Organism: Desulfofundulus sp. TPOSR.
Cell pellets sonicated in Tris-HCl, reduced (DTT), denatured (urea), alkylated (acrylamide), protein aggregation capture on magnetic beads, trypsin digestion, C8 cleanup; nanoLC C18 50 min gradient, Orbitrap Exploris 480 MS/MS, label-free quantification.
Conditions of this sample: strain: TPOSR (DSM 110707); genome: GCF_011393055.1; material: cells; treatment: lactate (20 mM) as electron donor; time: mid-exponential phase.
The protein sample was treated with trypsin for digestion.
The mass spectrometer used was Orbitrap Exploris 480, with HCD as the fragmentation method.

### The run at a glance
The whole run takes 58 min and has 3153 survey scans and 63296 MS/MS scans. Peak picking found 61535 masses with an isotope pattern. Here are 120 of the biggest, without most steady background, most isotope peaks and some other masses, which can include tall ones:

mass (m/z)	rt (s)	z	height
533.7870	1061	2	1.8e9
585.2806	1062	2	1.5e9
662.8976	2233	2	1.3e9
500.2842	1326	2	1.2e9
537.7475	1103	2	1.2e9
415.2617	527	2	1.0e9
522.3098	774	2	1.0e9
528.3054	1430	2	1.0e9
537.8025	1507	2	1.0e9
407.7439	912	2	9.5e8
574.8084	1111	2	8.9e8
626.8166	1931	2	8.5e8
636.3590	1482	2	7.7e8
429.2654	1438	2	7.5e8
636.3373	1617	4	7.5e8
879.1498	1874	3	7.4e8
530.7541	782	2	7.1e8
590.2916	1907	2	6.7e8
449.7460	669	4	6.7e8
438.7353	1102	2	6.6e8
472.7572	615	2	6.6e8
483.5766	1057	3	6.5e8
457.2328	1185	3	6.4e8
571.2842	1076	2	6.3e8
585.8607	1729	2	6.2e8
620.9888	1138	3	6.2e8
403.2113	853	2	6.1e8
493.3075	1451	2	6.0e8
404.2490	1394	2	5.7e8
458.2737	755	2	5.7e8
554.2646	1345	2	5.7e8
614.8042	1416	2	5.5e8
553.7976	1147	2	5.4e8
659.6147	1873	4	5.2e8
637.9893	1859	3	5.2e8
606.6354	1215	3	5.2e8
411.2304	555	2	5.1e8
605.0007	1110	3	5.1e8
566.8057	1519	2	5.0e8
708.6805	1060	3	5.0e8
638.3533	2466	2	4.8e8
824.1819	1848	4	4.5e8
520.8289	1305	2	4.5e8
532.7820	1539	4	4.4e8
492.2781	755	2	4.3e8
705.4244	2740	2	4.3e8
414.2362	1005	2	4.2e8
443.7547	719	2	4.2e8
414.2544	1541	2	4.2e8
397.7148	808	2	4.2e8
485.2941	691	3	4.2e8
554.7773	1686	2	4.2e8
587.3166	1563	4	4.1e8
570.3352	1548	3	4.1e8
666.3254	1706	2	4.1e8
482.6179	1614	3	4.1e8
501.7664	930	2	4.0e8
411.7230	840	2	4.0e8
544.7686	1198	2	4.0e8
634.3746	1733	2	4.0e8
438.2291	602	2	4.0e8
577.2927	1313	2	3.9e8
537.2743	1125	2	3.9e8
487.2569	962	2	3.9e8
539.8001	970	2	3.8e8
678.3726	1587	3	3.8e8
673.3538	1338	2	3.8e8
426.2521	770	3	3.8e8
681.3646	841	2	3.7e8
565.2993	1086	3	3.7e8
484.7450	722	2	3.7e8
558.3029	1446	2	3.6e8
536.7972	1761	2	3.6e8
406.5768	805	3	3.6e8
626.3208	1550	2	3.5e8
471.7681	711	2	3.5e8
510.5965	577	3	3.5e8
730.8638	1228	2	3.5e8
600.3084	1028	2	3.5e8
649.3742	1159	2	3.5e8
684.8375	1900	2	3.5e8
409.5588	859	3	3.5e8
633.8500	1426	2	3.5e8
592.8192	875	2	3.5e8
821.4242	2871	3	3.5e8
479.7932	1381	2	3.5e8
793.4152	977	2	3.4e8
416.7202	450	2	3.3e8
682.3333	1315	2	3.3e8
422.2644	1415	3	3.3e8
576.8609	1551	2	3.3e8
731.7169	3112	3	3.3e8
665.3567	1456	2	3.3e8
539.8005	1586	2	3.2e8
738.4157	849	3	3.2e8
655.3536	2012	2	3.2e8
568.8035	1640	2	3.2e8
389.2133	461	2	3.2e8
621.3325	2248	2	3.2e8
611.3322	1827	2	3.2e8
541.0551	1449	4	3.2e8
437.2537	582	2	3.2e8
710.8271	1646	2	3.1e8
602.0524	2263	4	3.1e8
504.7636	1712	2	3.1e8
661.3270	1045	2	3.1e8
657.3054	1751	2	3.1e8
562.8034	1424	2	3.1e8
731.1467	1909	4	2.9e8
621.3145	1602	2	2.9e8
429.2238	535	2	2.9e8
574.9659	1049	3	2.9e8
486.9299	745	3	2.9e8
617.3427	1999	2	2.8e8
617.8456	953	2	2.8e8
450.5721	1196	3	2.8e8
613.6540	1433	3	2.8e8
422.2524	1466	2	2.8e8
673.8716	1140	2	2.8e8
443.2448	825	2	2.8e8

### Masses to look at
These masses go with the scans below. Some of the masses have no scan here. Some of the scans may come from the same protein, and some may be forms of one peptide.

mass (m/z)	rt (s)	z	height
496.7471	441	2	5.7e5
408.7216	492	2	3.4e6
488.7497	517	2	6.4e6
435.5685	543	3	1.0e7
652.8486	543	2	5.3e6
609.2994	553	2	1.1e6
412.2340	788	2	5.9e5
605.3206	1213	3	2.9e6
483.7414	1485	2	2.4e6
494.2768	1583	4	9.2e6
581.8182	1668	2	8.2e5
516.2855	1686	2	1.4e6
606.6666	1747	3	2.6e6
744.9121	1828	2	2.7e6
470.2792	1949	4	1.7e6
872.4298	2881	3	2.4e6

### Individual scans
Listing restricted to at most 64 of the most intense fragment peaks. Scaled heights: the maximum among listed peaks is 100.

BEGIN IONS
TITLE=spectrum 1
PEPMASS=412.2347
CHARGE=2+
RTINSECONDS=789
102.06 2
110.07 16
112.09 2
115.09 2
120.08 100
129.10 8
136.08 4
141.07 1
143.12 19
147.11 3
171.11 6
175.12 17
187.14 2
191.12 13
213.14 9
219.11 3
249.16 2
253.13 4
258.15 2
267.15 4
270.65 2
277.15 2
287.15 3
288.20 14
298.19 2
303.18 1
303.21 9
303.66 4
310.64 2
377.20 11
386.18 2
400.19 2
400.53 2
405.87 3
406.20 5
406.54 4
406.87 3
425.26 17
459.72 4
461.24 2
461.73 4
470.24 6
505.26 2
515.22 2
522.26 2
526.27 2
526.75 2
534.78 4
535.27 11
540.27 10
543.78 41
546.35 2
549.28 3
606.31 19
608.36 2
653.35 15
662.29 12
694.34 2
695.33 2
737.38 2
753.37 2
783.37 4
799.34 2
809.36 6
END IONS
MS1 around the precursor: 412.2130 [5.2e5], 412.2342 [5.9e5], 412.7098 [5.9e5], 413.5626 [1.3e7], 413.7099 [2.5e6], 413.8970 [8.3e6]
Likeliest peptide: AVIYTEK
Posterior probability: 80%
Runners-up: something else (confidence 20%)
Peak identities:
y1 +K 147.11
y4 +YTE 540.27
y5 +I 653.35
b2 +AV 171.11
y1-H2O 129.10
y2-H2O 258.15
y4-H2O 522.26
a2 143.12
Imm-E 102.06
Imm-Y 136.08
Likely interfering peptide: FFRENDHIR, charge 3, m/z 411.88; its peaks: y1 175.12, y2 288.20, y3 425.26, b5 694.34, y6 783.37, b6 809.36

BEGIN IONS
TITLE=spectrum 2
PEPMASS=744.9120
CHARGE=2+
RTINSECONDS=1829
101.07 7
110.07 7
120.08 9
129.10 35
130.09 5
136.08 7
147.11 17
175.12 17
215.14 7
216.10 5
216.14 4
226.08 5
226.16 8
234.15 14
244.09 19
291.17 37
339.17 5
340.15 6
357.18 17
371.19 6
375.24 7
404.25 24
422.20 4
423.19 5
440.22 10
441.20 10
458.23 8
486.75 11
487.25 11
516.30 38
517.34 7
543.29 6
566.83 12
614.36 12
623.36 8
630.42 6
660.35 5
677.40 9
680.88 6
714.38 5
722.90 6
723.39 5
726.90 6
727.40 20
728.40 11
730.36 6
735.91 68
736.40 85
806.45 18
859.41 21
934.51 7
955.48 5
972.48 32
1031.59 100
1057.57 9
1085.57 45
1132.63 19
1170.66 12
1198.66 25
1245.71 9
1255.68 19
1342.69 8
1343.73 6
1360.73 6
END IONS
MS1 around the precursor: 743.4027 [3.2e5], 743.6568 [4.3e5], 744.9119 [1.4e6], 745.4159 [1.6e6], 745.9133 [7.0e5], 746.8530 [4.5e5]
Likeliest peptide: LAREEMELLLGSK
Posterior probability: 99%
Peak identities:
y1 +K 147.11
y2 +S 234.15
y3 +G 291.17
y4 +L 404.25
y5 +L 517.34
y6 +L 630.42
b6 730.36
b7 +E 859.41
b8 +L 972.48
b8++ 486.75
b9 +L 1085.57
b9++ 543.29
b10 +L 1198.66
b11 +G 1255.68
y1-H2O 129.10
y1-NH3 130.09
y2-H2O 216.14
a10 1170.66
prec-H2O++ 735.91
prec-NH3++ 736.40
b8++ iso1 487.25

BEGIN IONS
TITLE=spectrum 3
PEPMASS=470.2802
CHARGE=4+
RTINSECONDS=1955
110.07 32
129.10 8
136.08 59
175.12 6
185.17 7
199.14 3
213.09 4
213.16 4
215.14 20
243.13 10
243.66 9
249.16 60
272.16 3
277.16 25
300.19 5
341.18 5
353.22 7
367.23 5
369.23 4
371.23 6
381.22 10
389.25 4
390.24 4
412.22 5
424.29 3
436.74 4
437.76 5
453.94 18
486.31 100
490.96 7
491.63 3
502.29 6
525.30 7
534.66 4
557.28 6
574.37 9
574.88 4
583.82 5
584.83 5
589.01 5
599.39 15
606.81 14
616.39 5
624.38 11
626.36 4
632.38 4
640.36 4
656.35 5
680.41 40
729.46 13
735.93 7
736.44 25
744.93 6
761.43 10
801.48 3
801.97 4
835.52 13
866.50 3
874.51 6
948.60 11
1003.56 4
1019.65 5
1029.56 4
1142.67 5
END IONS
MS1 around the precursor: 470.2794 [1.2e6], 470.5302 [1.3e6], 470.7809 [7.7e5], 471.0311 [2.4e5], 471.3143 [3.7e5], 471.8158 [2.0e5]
Likeliest peptide: LYLEPDKALVHIPTLR
Posterior probability: 99%
Peak identities:
y1 +R 175.12
y3 +TL 389.25
y4 +P 486.31
y4++ 243.66
y5 +I 599.39
y5++ 300.19
y6 +H 736.44
y7 +V 835.52
y8 +L 948.60
y9 +A 1019.65
y10++ +K 574.37
y12++ +PD 680.41
y12+++ 453.94
y13++ +E 744.93
y14++ +L 801.48
y14+++ 534.66
y15+++ +Y 589.01
b2 +LY 277.16
b3 +L 390.24
b10 1142.67
b11++ +H 640.36
y13-H2O++ 735.93
a2 249.16
LV-CO internal 185.17
PD internal 213.09
LV internal 213.16
TL internal 215.14
LE internal 243.13
PDK internal 341.18
PDKAL internal 525.30
PDKALV internal 624.38
Imm-H 110.07
Imm-Y 136.08

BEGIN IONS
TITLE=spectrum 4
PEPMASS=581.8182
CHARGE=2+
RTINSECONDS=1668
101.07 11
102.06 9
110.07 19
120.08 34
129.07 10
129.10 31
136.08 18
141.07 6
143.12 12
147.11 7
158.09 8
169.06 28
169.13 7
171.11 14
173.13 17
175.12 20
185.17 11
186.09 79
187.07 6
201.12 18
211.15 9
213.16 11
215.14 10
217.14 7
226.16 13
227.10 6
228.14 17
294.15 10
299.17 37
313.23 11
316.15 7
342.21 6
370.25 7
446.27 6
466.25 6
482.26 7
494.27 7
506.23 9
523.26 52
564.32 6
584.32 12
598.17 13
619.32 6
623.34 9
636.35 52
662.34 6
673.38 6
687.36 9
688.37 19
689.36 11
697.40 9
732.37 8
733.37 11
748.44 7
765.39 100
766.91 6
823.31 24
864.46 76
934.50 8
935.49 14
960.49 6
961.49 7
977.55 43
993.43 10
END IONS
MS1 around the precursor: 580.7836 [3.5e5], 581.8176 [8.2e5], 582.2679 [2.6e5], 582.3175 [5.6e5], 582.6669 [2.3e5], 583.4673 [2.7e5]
Likeliest peptide: GQLVEIGGSFR
Posterior probability: 99%
Peak identities:
y1 +R 175.12
y4 +GSF 466.25
y5 +G 523.26
y6 +I 636.35
y7 +E 765.39
y8 +V 864.46
y9 +L 977.55
b2 +GQ 186.09
b3 +L 299.17
y5-NH3 506.23
y6-NH3 619.32
b2-NH3 169.06
b6-NH3 623.34
a2 158.09
IG-CO internal 143.12
IG internal 171.11
LV-CO internal 185.17
LV internal 213.16
IGG internal 228.14
LVE internal 342.21
Imm-Q 101.07
Imm-E 102.06
Imm-F 120.08

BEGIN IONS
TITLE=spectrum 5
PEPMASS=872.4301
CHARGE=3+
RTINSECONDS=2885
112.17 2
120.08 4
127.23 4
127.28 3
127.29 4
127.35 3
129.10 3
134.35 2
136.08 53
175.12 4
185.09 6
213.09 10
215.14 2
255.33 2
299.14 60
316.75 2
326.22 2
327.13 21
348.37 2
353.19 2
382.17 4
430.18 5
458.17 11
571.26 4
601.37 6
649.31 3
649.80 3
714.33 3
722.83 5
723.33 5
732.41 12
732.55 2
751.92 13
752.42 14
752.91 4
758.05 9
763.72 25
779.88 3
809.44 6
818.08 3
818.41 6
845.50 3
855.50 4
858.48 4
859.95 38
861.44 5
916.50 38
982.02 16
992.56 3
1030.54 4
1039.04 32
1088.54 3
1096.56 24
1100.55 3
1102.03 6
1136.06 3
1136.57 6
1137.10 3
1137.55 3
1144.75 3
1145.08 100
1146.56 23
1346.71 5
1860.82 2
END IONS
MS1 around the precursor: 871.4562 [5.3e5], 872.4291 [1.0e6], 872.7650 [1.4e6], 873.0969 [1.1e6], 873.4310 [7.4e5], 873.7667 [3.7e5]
Likeliest peptide: unknown

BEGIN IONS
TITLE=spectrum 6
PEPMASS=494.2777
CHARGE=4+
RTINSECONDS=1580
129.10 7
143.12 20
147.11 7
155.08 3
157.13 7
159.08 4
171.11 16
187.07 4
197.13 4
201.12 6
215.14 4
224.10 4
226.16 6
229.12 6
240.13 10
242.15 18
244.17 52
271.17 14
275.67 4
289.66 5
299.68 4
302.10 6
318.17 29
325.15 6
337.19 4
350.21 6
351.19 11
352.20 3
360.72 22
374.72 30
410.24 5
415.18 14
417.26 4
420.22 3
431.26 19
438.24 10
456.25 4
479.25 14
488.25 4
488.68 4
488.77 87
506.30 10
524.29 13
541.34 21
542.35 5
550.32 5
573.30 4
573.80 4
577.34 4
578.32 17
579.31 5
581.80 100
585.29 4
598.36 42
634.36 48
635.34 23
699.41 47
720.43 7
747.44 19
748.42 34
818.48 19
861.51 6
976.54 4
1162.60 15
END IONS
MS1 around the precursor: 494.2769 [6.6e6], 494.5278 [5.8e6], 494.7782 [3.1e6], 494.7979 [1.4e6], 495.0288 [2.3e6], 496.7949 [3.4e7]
Likeliest peptide: RGHQVGILDADITGPSIPK
Posterior probability: 99%
Peak identities:
y1 +K 147.11
y2 +P 244.17
y5 +PSI 541.34
y5++ 271.17
y6 +G 598.36
y6++ 299.68
y7 +T 699.41
y7++ 350.21
b3 +RGH 351.19
b4 +Q 479.25
b4++ 240.13
b5 +V 578.32
b5++ 289.66
b6 +G 635.34
b6++ 318.17
b7 +I 748.42
b7++ 374.72
b8 +L 861.51
b8++ 431.26
b9 +D 976.54
b9++ 488.77
b10++ +A 524.29
b11 +D 1162.60
b11++ 581.80
y1-H2O 129.10
y2-H2O 226.16
a5 550.32
a7 720.43
GP internal 155.08
TG internal 159.08
DA internal 187.07
IT-H2O internal 197.13
SI internal 201.12
IT internal 215.14
LD internal 229.12
DAD internal 302.10
LDAD internal 415.18
Likely interfering peptide: GLAIGAPYVK, charge 2, m/z 494.80; its peaks: b2 171.11, b3 242.15, y4 506.30, y5 577.34, y6 634.36, y7 747.44, y8 818.48

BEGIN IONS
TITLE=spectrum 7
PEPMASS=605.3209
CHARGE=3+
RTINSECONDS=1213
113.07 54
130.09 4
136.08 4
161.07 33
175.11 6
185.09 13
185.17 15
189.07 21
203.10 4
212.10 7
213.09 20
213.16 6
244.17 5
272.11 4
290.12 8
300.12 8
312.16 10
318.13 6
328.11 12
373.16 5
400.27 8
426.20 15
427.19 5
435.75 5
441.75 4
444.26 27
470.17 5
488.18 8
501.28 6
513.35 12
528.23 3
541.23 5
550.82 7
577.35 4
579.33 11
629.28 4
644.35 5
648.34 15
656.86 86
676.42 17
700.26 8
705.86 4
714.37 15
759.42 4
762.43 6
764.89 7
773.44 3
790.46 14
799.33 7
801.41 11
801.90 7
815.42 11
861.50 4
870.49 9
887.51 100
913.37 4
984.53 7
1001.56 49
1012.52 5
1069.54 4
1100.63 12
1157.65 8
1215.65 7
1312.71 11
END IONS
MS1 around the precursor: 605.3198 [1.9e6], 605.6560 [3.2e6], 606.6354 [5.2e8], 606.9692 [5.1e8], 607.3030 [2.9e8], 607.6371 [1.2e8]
Likeliest peptide: IVEEGEPAQVFSRPQK
Posterior probability: 90%
Peak identities:
y6 762.43
y7 +V 861.50
y10 +PAQ 1157.65
y10++ 579.33
b2 +IV 213.16
y1-NH3 130.09
a2 185.17

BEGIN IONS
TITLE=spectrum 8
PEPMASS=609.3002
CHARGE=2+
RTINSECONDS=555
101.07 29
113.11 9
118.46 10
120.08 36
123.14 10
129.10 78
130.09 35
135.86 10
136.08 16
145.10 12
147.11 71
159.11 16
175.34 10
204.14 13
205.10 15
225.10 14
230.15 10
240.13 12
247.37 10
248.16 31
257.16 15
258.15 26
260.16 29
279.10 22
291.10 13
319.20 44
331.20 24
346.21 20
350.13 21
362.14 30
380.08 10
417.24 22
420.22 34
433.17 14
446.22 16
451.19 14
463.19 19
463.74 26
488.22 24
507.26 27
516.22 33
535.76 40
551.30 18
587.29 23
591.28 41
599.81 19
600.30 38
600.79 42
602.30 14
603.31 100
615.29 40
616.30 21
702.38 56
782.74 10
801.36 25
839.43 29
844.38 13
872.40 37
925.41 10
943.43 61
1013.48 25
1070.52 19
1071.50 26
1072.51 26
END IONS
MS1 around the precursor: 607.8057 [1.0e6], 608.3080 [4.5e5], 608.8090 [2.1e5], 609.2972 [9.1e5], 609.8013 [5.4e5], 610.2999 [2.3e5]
Likeliest peptide: FGSSHVGEAAQK
Posterior probability: 99%
Peak identities:
y1 +K 147.11
y3 +AQ 346.21
y4 +A 417.24
y6 +GE 603.31
y7 +V 702.38
y8 +H 839.43
y8++ 420.22
y9++ +S 463.74
y10 +S 1013.48
y10++ 507.26
y11 +G 1070.52
y11++ 535.76
b2 +FG 205.10
b5 +SSH 516.22
b6 +V 615.29
b8 +GE 801.36
b9 +A 872.40
b10 +A 943.43
b11 +Q 1071.50
y1-H2O 129.10
y1-NH3 130.09
y2-H2O 257.16
y2-NH3 258.15
b10-H2O 925.41
a5 488.22
a6 587.29
prec-H2O++ 600.30
prec-NH3++ 600.79
SH internal 225.10
Imm-Q 101.07
Imm-F 120.08
b11 iso1 1072.51

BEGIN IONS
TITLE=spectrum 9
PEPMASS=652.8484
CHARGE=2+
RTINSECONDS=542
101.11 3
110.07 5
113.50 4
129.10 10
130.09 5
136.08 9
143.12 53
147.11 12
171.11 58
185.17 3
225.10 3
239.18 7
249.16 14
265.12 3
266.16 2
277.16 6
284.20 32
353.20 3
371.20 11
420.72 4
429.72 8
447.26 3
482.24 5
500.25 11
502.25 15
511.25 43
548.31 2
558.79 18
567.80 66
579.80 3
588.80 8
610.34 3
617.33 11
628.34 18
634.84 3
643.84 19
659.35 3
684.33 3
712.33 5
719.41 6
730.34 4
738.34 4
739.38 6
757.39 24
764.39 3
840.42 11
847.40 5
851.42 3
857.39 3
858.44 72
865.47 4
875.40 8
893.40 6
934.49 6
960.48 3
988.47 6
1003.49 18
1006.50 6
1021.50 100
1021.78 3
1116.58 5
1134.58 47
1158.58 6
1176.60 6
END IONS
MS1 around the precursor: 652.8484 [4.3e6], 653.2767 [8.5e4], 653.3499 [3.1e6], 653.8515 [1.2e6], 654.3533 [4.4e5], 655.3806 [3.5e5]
Likeliest peptide: AVIYTEKESHK
Posterior probability: 99%
Peak identities:
y1 +K 147.11
y3 +SH 371.20
y4 +E 500.25
y5 +K 628.34
y6 +E 757.39
y7 +T 858.44
y7++ 429.72
y8++ +Y 511.25
y9 +I 1134.58
y9++ 567.80
y10++ +V 617.33
b2 +AV 171.11
b3 +I 284.20
b4 +Y 447.26
b5 +T 548.31
b8 +EKE 934.49
b10 +SH 1158.58
b10++ 579.80
y1-H2O 129.10
y1-NH3 130.09
y2-H2O 266.16
y3-H2O 353.20
y4-H2O 482.24
y5-H2O 610.34
y6-H2O 739.38
y7-H2O 840.42
y7-H2O++ 420.72
y8-H2O 1003.49
y8-H2O++ 502.25
y9-H2O 1116.58
y9-H2O++ 558.79
b6-H2O 659.35
a2 143.12
prec-H2O++ 643.84
SH internal 225.10
IY-CO internal 249.16
YT internal 265.12
IY internal 277.16
Imm-K 101.11
Imm-H 110.07
Imm-Y 136.08

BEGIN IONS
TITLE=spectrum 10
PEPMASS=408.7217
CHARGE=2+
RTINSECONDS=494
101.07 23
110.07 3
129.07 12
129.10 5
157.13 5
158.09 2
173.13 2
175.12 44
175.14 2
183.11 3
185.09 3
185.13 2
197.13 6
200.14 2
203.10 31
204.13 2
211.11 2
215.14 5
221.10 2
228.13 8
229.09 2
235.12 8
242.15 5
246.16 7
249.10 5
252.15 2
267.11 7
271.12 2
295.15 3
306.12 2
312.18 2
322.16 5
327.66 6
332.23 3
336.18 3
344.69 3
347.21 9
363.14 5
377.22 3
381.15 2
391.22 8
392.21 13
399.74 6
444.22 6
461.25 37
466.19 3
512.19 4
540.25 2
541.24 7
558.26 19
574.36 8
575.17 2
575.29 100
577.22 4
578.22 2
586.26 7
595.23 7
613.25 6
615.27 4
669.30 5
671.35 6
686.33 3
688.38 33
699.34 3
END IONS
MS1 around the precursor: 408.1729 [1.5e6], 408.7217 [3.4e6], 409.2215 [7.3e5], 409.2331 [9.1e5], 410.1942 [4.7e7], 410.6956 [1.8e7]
Likeliest peptide: GALNNTAR
Posterior probability: 99%
Peak identities:
y1 +R 175.12
y2 +A 246.16
y3 +T 347.21
y4 +N 461.25
y5 +N 575.29
y6 +L 688.38
y6++ 344.69
b2 +GA 129.07
b3 +L 242.15
y1-NH3 158.09
y4-NH3 444.22
y5-NH3 558.26
y6-NH3 671.35
y6-NH3++ 336.18
a2 101.07
AL-CO internal 157.13
AL internal 185.13
LN-CO internal 200.14
LN internal 228.13
NN internal 229.09

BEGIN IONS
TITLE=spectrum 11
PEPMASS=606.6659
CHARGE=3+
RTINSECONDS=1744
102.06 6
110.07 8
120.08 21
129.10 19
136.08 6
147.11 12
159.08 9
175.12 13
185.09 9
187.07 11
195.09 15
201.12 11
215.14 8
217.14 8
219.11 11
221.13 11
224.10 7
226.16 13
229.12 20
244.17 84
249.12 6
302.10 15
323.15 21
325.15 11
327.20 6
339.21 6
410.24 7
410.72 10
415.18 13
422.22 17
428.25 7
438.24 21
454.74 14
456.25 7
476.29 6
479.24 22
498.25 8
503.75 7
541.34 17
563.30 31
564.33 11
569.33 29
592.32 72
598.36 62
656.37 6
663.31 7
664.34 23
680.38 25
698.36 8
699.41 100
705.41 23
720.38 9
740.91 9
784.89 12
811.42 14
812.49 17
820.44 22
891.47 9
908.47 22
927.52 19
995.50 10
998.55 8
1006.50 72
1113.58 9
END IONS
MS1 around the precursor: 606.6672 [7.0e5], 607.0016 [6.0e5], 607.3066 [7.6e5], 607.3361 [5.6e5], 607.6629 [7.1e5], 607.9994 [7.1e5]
Compared with scan 6, the neutral mass is about 156.11 Da lighter. Recurring here: scan 6's y1, y2, y5, y6 and y7. Shifted by that mass: scan 6's b3 to 195.09 (b2 here), b4 to 323.15 (b3 here), b5 to 422.22 (b4 here), b6 to 479.24 (b5 here), b7 to 592.32 (b6 here).
Likeliest peptide: GHQVGILDADITGPSIPK
Posterior probability: 99%
Peak identities:
y1 +K 147.11
y2 +P 244.17
y5 +PSI 541.34
y6 +G 598.36
y7 +T 699.41
y8 +I 812.49
y9 +D 927.52
y10 +A 998.55
y11 +D 1113.58
b2 +GH 195.09
b3 +Q 323.15
b4 +V 422.22
b5 +G 479.24
b6 +I 592.32
b7 +L 705.41
b8 +D 820.44
b8++ 410.72
b9 +A 891.47
b10 +D 1006.50
b10++ 503.75
y1-H2O 129.10
y2-H2O 226.16
a6 564.33
TG internal 159.08
PS internal 185.09
DA internal 187.07
SI internal 201.12
IT internal 215.14
LD internal 229.12
DAD internal 302.10
LDAD internal 415.18
Imm-H 110.07

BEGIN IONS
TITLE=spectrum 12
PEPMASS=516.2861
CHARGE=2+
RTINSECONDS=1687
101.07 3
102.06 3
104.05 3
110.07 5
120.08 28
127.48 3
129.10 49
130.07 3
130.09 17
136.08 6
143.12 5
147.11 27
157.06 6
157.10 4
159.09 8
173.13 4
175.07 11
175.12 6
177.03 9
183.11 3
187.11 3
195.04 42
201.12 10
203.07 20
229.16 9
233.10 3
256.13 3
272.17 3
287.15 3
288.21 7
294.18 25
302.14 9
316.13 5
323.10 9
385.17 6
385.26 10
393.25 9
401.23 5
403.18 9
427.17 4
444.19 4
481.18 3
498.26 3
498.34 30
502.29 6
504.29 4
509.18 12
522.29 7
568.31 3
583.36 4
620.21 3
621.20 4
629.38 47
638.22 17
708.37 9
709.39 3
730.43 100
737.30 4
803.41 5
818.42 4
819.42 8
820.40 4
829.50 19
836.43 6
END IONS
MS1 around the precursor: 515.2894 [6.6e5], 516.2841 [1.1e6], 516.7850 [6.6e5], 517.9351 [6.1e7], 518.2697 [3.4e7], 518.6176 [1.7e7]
Likeliest peptide: SDVTMIRPL
Posterior probability: 99%
Peak identities:
y2 +PL 229.16
y3 +R 385.26
y4 +I 498.34
y5 +M 629.38
y6 +T 730.43
y7 +V 829.50
b2 +SD 203.07
b3 +V 302.14
b4 +T 403.18
b7 +MIR 803.41
b4-H2O 385.17
a2 175.07
MIR internal 401.23
TMIR internal 502.29
Imm-M 104.05

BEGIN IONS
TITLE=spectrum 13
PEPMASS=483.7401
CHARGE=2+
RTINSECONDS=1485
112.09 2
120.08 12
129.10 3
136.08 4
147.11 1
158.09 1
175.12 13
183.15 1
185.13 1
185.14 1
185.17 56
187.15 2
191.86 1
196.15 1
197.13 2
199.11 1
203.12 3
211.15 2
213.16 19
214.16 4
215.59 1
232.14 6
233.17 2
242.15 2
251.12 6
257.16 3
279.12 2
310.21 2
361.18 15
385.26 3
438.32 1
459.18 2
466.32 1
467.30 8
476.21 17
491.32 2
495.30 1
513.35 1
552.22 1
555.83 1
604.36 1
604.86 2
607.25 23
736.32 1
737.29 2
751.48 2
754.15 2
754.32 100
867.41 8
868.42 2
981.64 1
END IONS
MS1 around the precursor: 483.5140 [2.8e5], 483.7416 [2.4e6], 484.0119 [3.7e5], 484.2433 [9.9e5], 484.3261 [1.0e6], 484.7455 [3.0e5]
Likeliest peptide: VIFMDEGR
Posterior probability: 95%
Peak identities:
y1 +R 175.12
y2 +G 232.14
y3 +E 361.18
y4 +D 476.21
y5 +M 607.25
y6 +F 754.32
y7 +I 867.41
b2 +VI 213.16
y1-NH3 158.09
y4-NH3 459.18
y6-H2O 736.32
y6-NH3 737.29
a2 185.17
FM-CO internal 251.12
FM internal 279.12
Imm-R-NH3 112.09
Imm-F 120.08

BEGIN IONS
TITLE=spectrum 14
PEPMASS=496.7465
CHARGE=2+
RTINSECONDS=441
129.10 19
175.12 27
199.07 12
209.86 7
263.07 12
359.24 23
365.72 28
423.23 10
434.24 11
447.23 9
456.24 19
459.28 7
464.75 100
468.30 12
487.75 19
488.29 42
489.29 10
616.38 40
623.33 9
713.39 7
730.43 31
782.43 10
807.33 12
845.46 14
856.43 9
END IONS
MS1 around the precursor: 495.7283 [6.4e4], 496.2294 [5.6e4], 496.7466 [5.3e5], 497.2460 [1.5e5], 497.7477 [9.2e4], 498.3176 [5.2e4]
Likeliest peptide: M(+15.99)DNKEALR
Posterior probability: 99%
Peak identities:
y1 +R 175.12
y3 +AL 359.24
y4 +E 488.29
y5 +K 616.38
y6 +N 730.43
y6++ 365.72
y7 +D 845.46
y7++ 423.23
b2 +M(+15.99)D 263.07
y6-NH3 713.39
b2-CH4SO 199.07
prec-CH4SO++ 464.75
prec-H2O++ 487.75

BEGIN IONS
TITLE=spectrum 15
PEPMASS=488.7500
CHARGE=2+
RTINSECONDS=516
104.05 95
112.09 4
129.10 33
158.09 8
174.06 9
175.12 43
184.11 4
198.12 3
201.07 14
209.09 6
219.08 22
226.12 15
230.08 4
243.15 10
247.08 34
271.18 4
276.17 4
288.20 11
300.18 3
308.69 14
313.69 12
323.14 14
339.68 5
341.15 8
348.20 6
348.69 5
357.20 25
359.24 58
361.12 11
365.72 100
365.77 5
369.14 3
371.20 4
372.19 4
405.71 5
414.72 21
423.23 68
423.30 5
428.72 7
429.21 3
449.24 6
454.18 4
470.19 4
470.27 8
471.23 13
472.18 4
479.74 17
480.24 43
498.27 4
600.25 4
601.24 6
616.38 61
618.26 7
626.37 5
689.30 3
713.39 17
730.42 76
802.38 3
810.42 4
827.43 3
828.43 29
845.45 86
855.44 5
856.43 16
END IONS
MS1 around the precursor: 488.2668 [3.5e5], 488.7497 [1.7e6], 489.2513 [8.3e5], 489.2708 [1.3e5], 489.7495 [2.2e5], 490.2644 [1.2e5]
Relative to scan 14, the neutral mass is about 15.99 Da lighter. Recurring here: scan 14's y1, y3, y5, y6, y6++, y7 and y7++. Moved by the same mass: scan 14's b2 to 247.08.
Likeliest peptide: MDNKEALR
Posterior probability: 99%
Peak identities:
y1 +R 175.12
y2 +L 288.20
y3 +A 359.24
y5 +KE 616.38
y5++ 308.69
y6 +N 730.42
y6++ 365.72
y7 +D 845.45
y7++ 423.23
b2 +MD 247.08
b3 +N 361.12
b5 +KE 618.26
b6 +A 689.30
b7 +L 802.38
y1-NH3 158.09
y2-NH3 271.18
y4-H2O 470.27
y5-NH3++ 300.18
y6-NH3 713.39
y6-NH3++ 357.20
y7-H2O 827.43
y7-NH3 828.43
y7-NH3++ 414.72
b5-H2O 600.25
b5-NH3 601.24
a2 219.08
prec-H2O++ 479.74
prec-NH3++ 480.24
DN internal 230.08
NK internal 243.15
NKE internal 372.19
Imm-M 104.05
Imm-R-NH3 112.09

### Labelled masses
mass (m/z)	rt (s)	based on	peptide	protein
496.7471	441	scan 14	M(+15.99)DNKEALR	selA
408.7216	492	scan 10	GALNNTAR	tRNA(Ile)-lysidine synthetase, N-terminal domain-containing protein (A0A1M6ELS6)
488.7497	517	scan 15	MDNKEALR	selA
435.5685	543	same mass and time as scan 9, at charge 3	AVIYTEKESHK	era
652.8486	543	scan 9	AVIYTEKESHK	era
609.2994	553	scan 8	FGSSHVGEAAQK	Iron-sulfur cluster carrier protein (A0A1M6I8I4)
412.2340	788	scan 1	AVIYTEK (uncertain)	era, if the peptide is right
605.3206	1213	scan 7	IVEEGEPAQVFSRPQK	Amino acid ABC transporter ATP-binding protein, PAAT family (TC 3.A.1.3.-) (A0A1M6M7Z5)
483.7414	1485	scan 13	VIFMDEGR	Amino acid ABC transporter ATP-binding protein, PAAT family (TC 3.A.1.3.-) (A0A1M6M7Z5)
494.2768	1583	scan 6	RGHQVGILDADITGPSIPK	Iron-sulfur cluster carrier protein (A0A1M6I8I4)
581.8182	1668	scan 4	GQLVEIGGSFR	selA
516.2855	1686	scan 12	SDVTMIRPL	tRNA(Ile)-lysidine synthetase, N-terminal domain-containing protein (A0A1M6ELS6)
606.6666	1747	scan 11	GHQVGILDADITGPSIPK	Iron-sulfur cluster carrier protein (A0A1M6I8I4)
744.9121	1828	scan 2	LAREEMELLLGSK	era
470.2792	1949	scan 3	LYLEPDKALVHIPTLR	selA
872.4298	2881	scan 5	no label	-

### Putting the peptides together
- Scans 2 and 9: 2 peptides of GTPase Era (era, A0A1M6A856, Desulfofundulus thermosubterraneus). These scans cover residues 232-242 and 259-271 of its 300 residues. Scan 1 may belong here too.
- Scans 3, 4, 14 and 15: 3 peptides of L-seryl-tRNA(Sec) selenium transferase (selA, A0A1M6J5Z7, Desulfofundulus thermosubterraneus). These scans cover residues 1-8, 178-188 and 343-358 of its 475 residues.
- Scans 6, 8 and 11: 3 peptides of Iron-sulfur cluster carrier protein (SAMN02745219_02247, A0A1M6I8I4, Desulfofundulus thermosubterraneus). These scans cover residues 67-85 and 225-236 of its 293 residues.
- Scans 7 and 13: 2 peptides of Amino acid ABC transporter ATP-binding protein, PAAT family (TC 3.A.1.3.-) (SAMN02745219_03355, A0A1M6M7Z5, Desulfofundulus thermosubterraneus). These scans cover residues 208-231 of its 261 residues.
- Scans 10 and 12: 2 peptides of tRNA(Ile)-lysidine synthetase, N-terminal domain-containing protein (SAMN02745219_01244, A0A1M6ELS6, Desulfofundulus thermosubterraneus). These scans cover residues 116-123 and 165-173 of its 243 residues.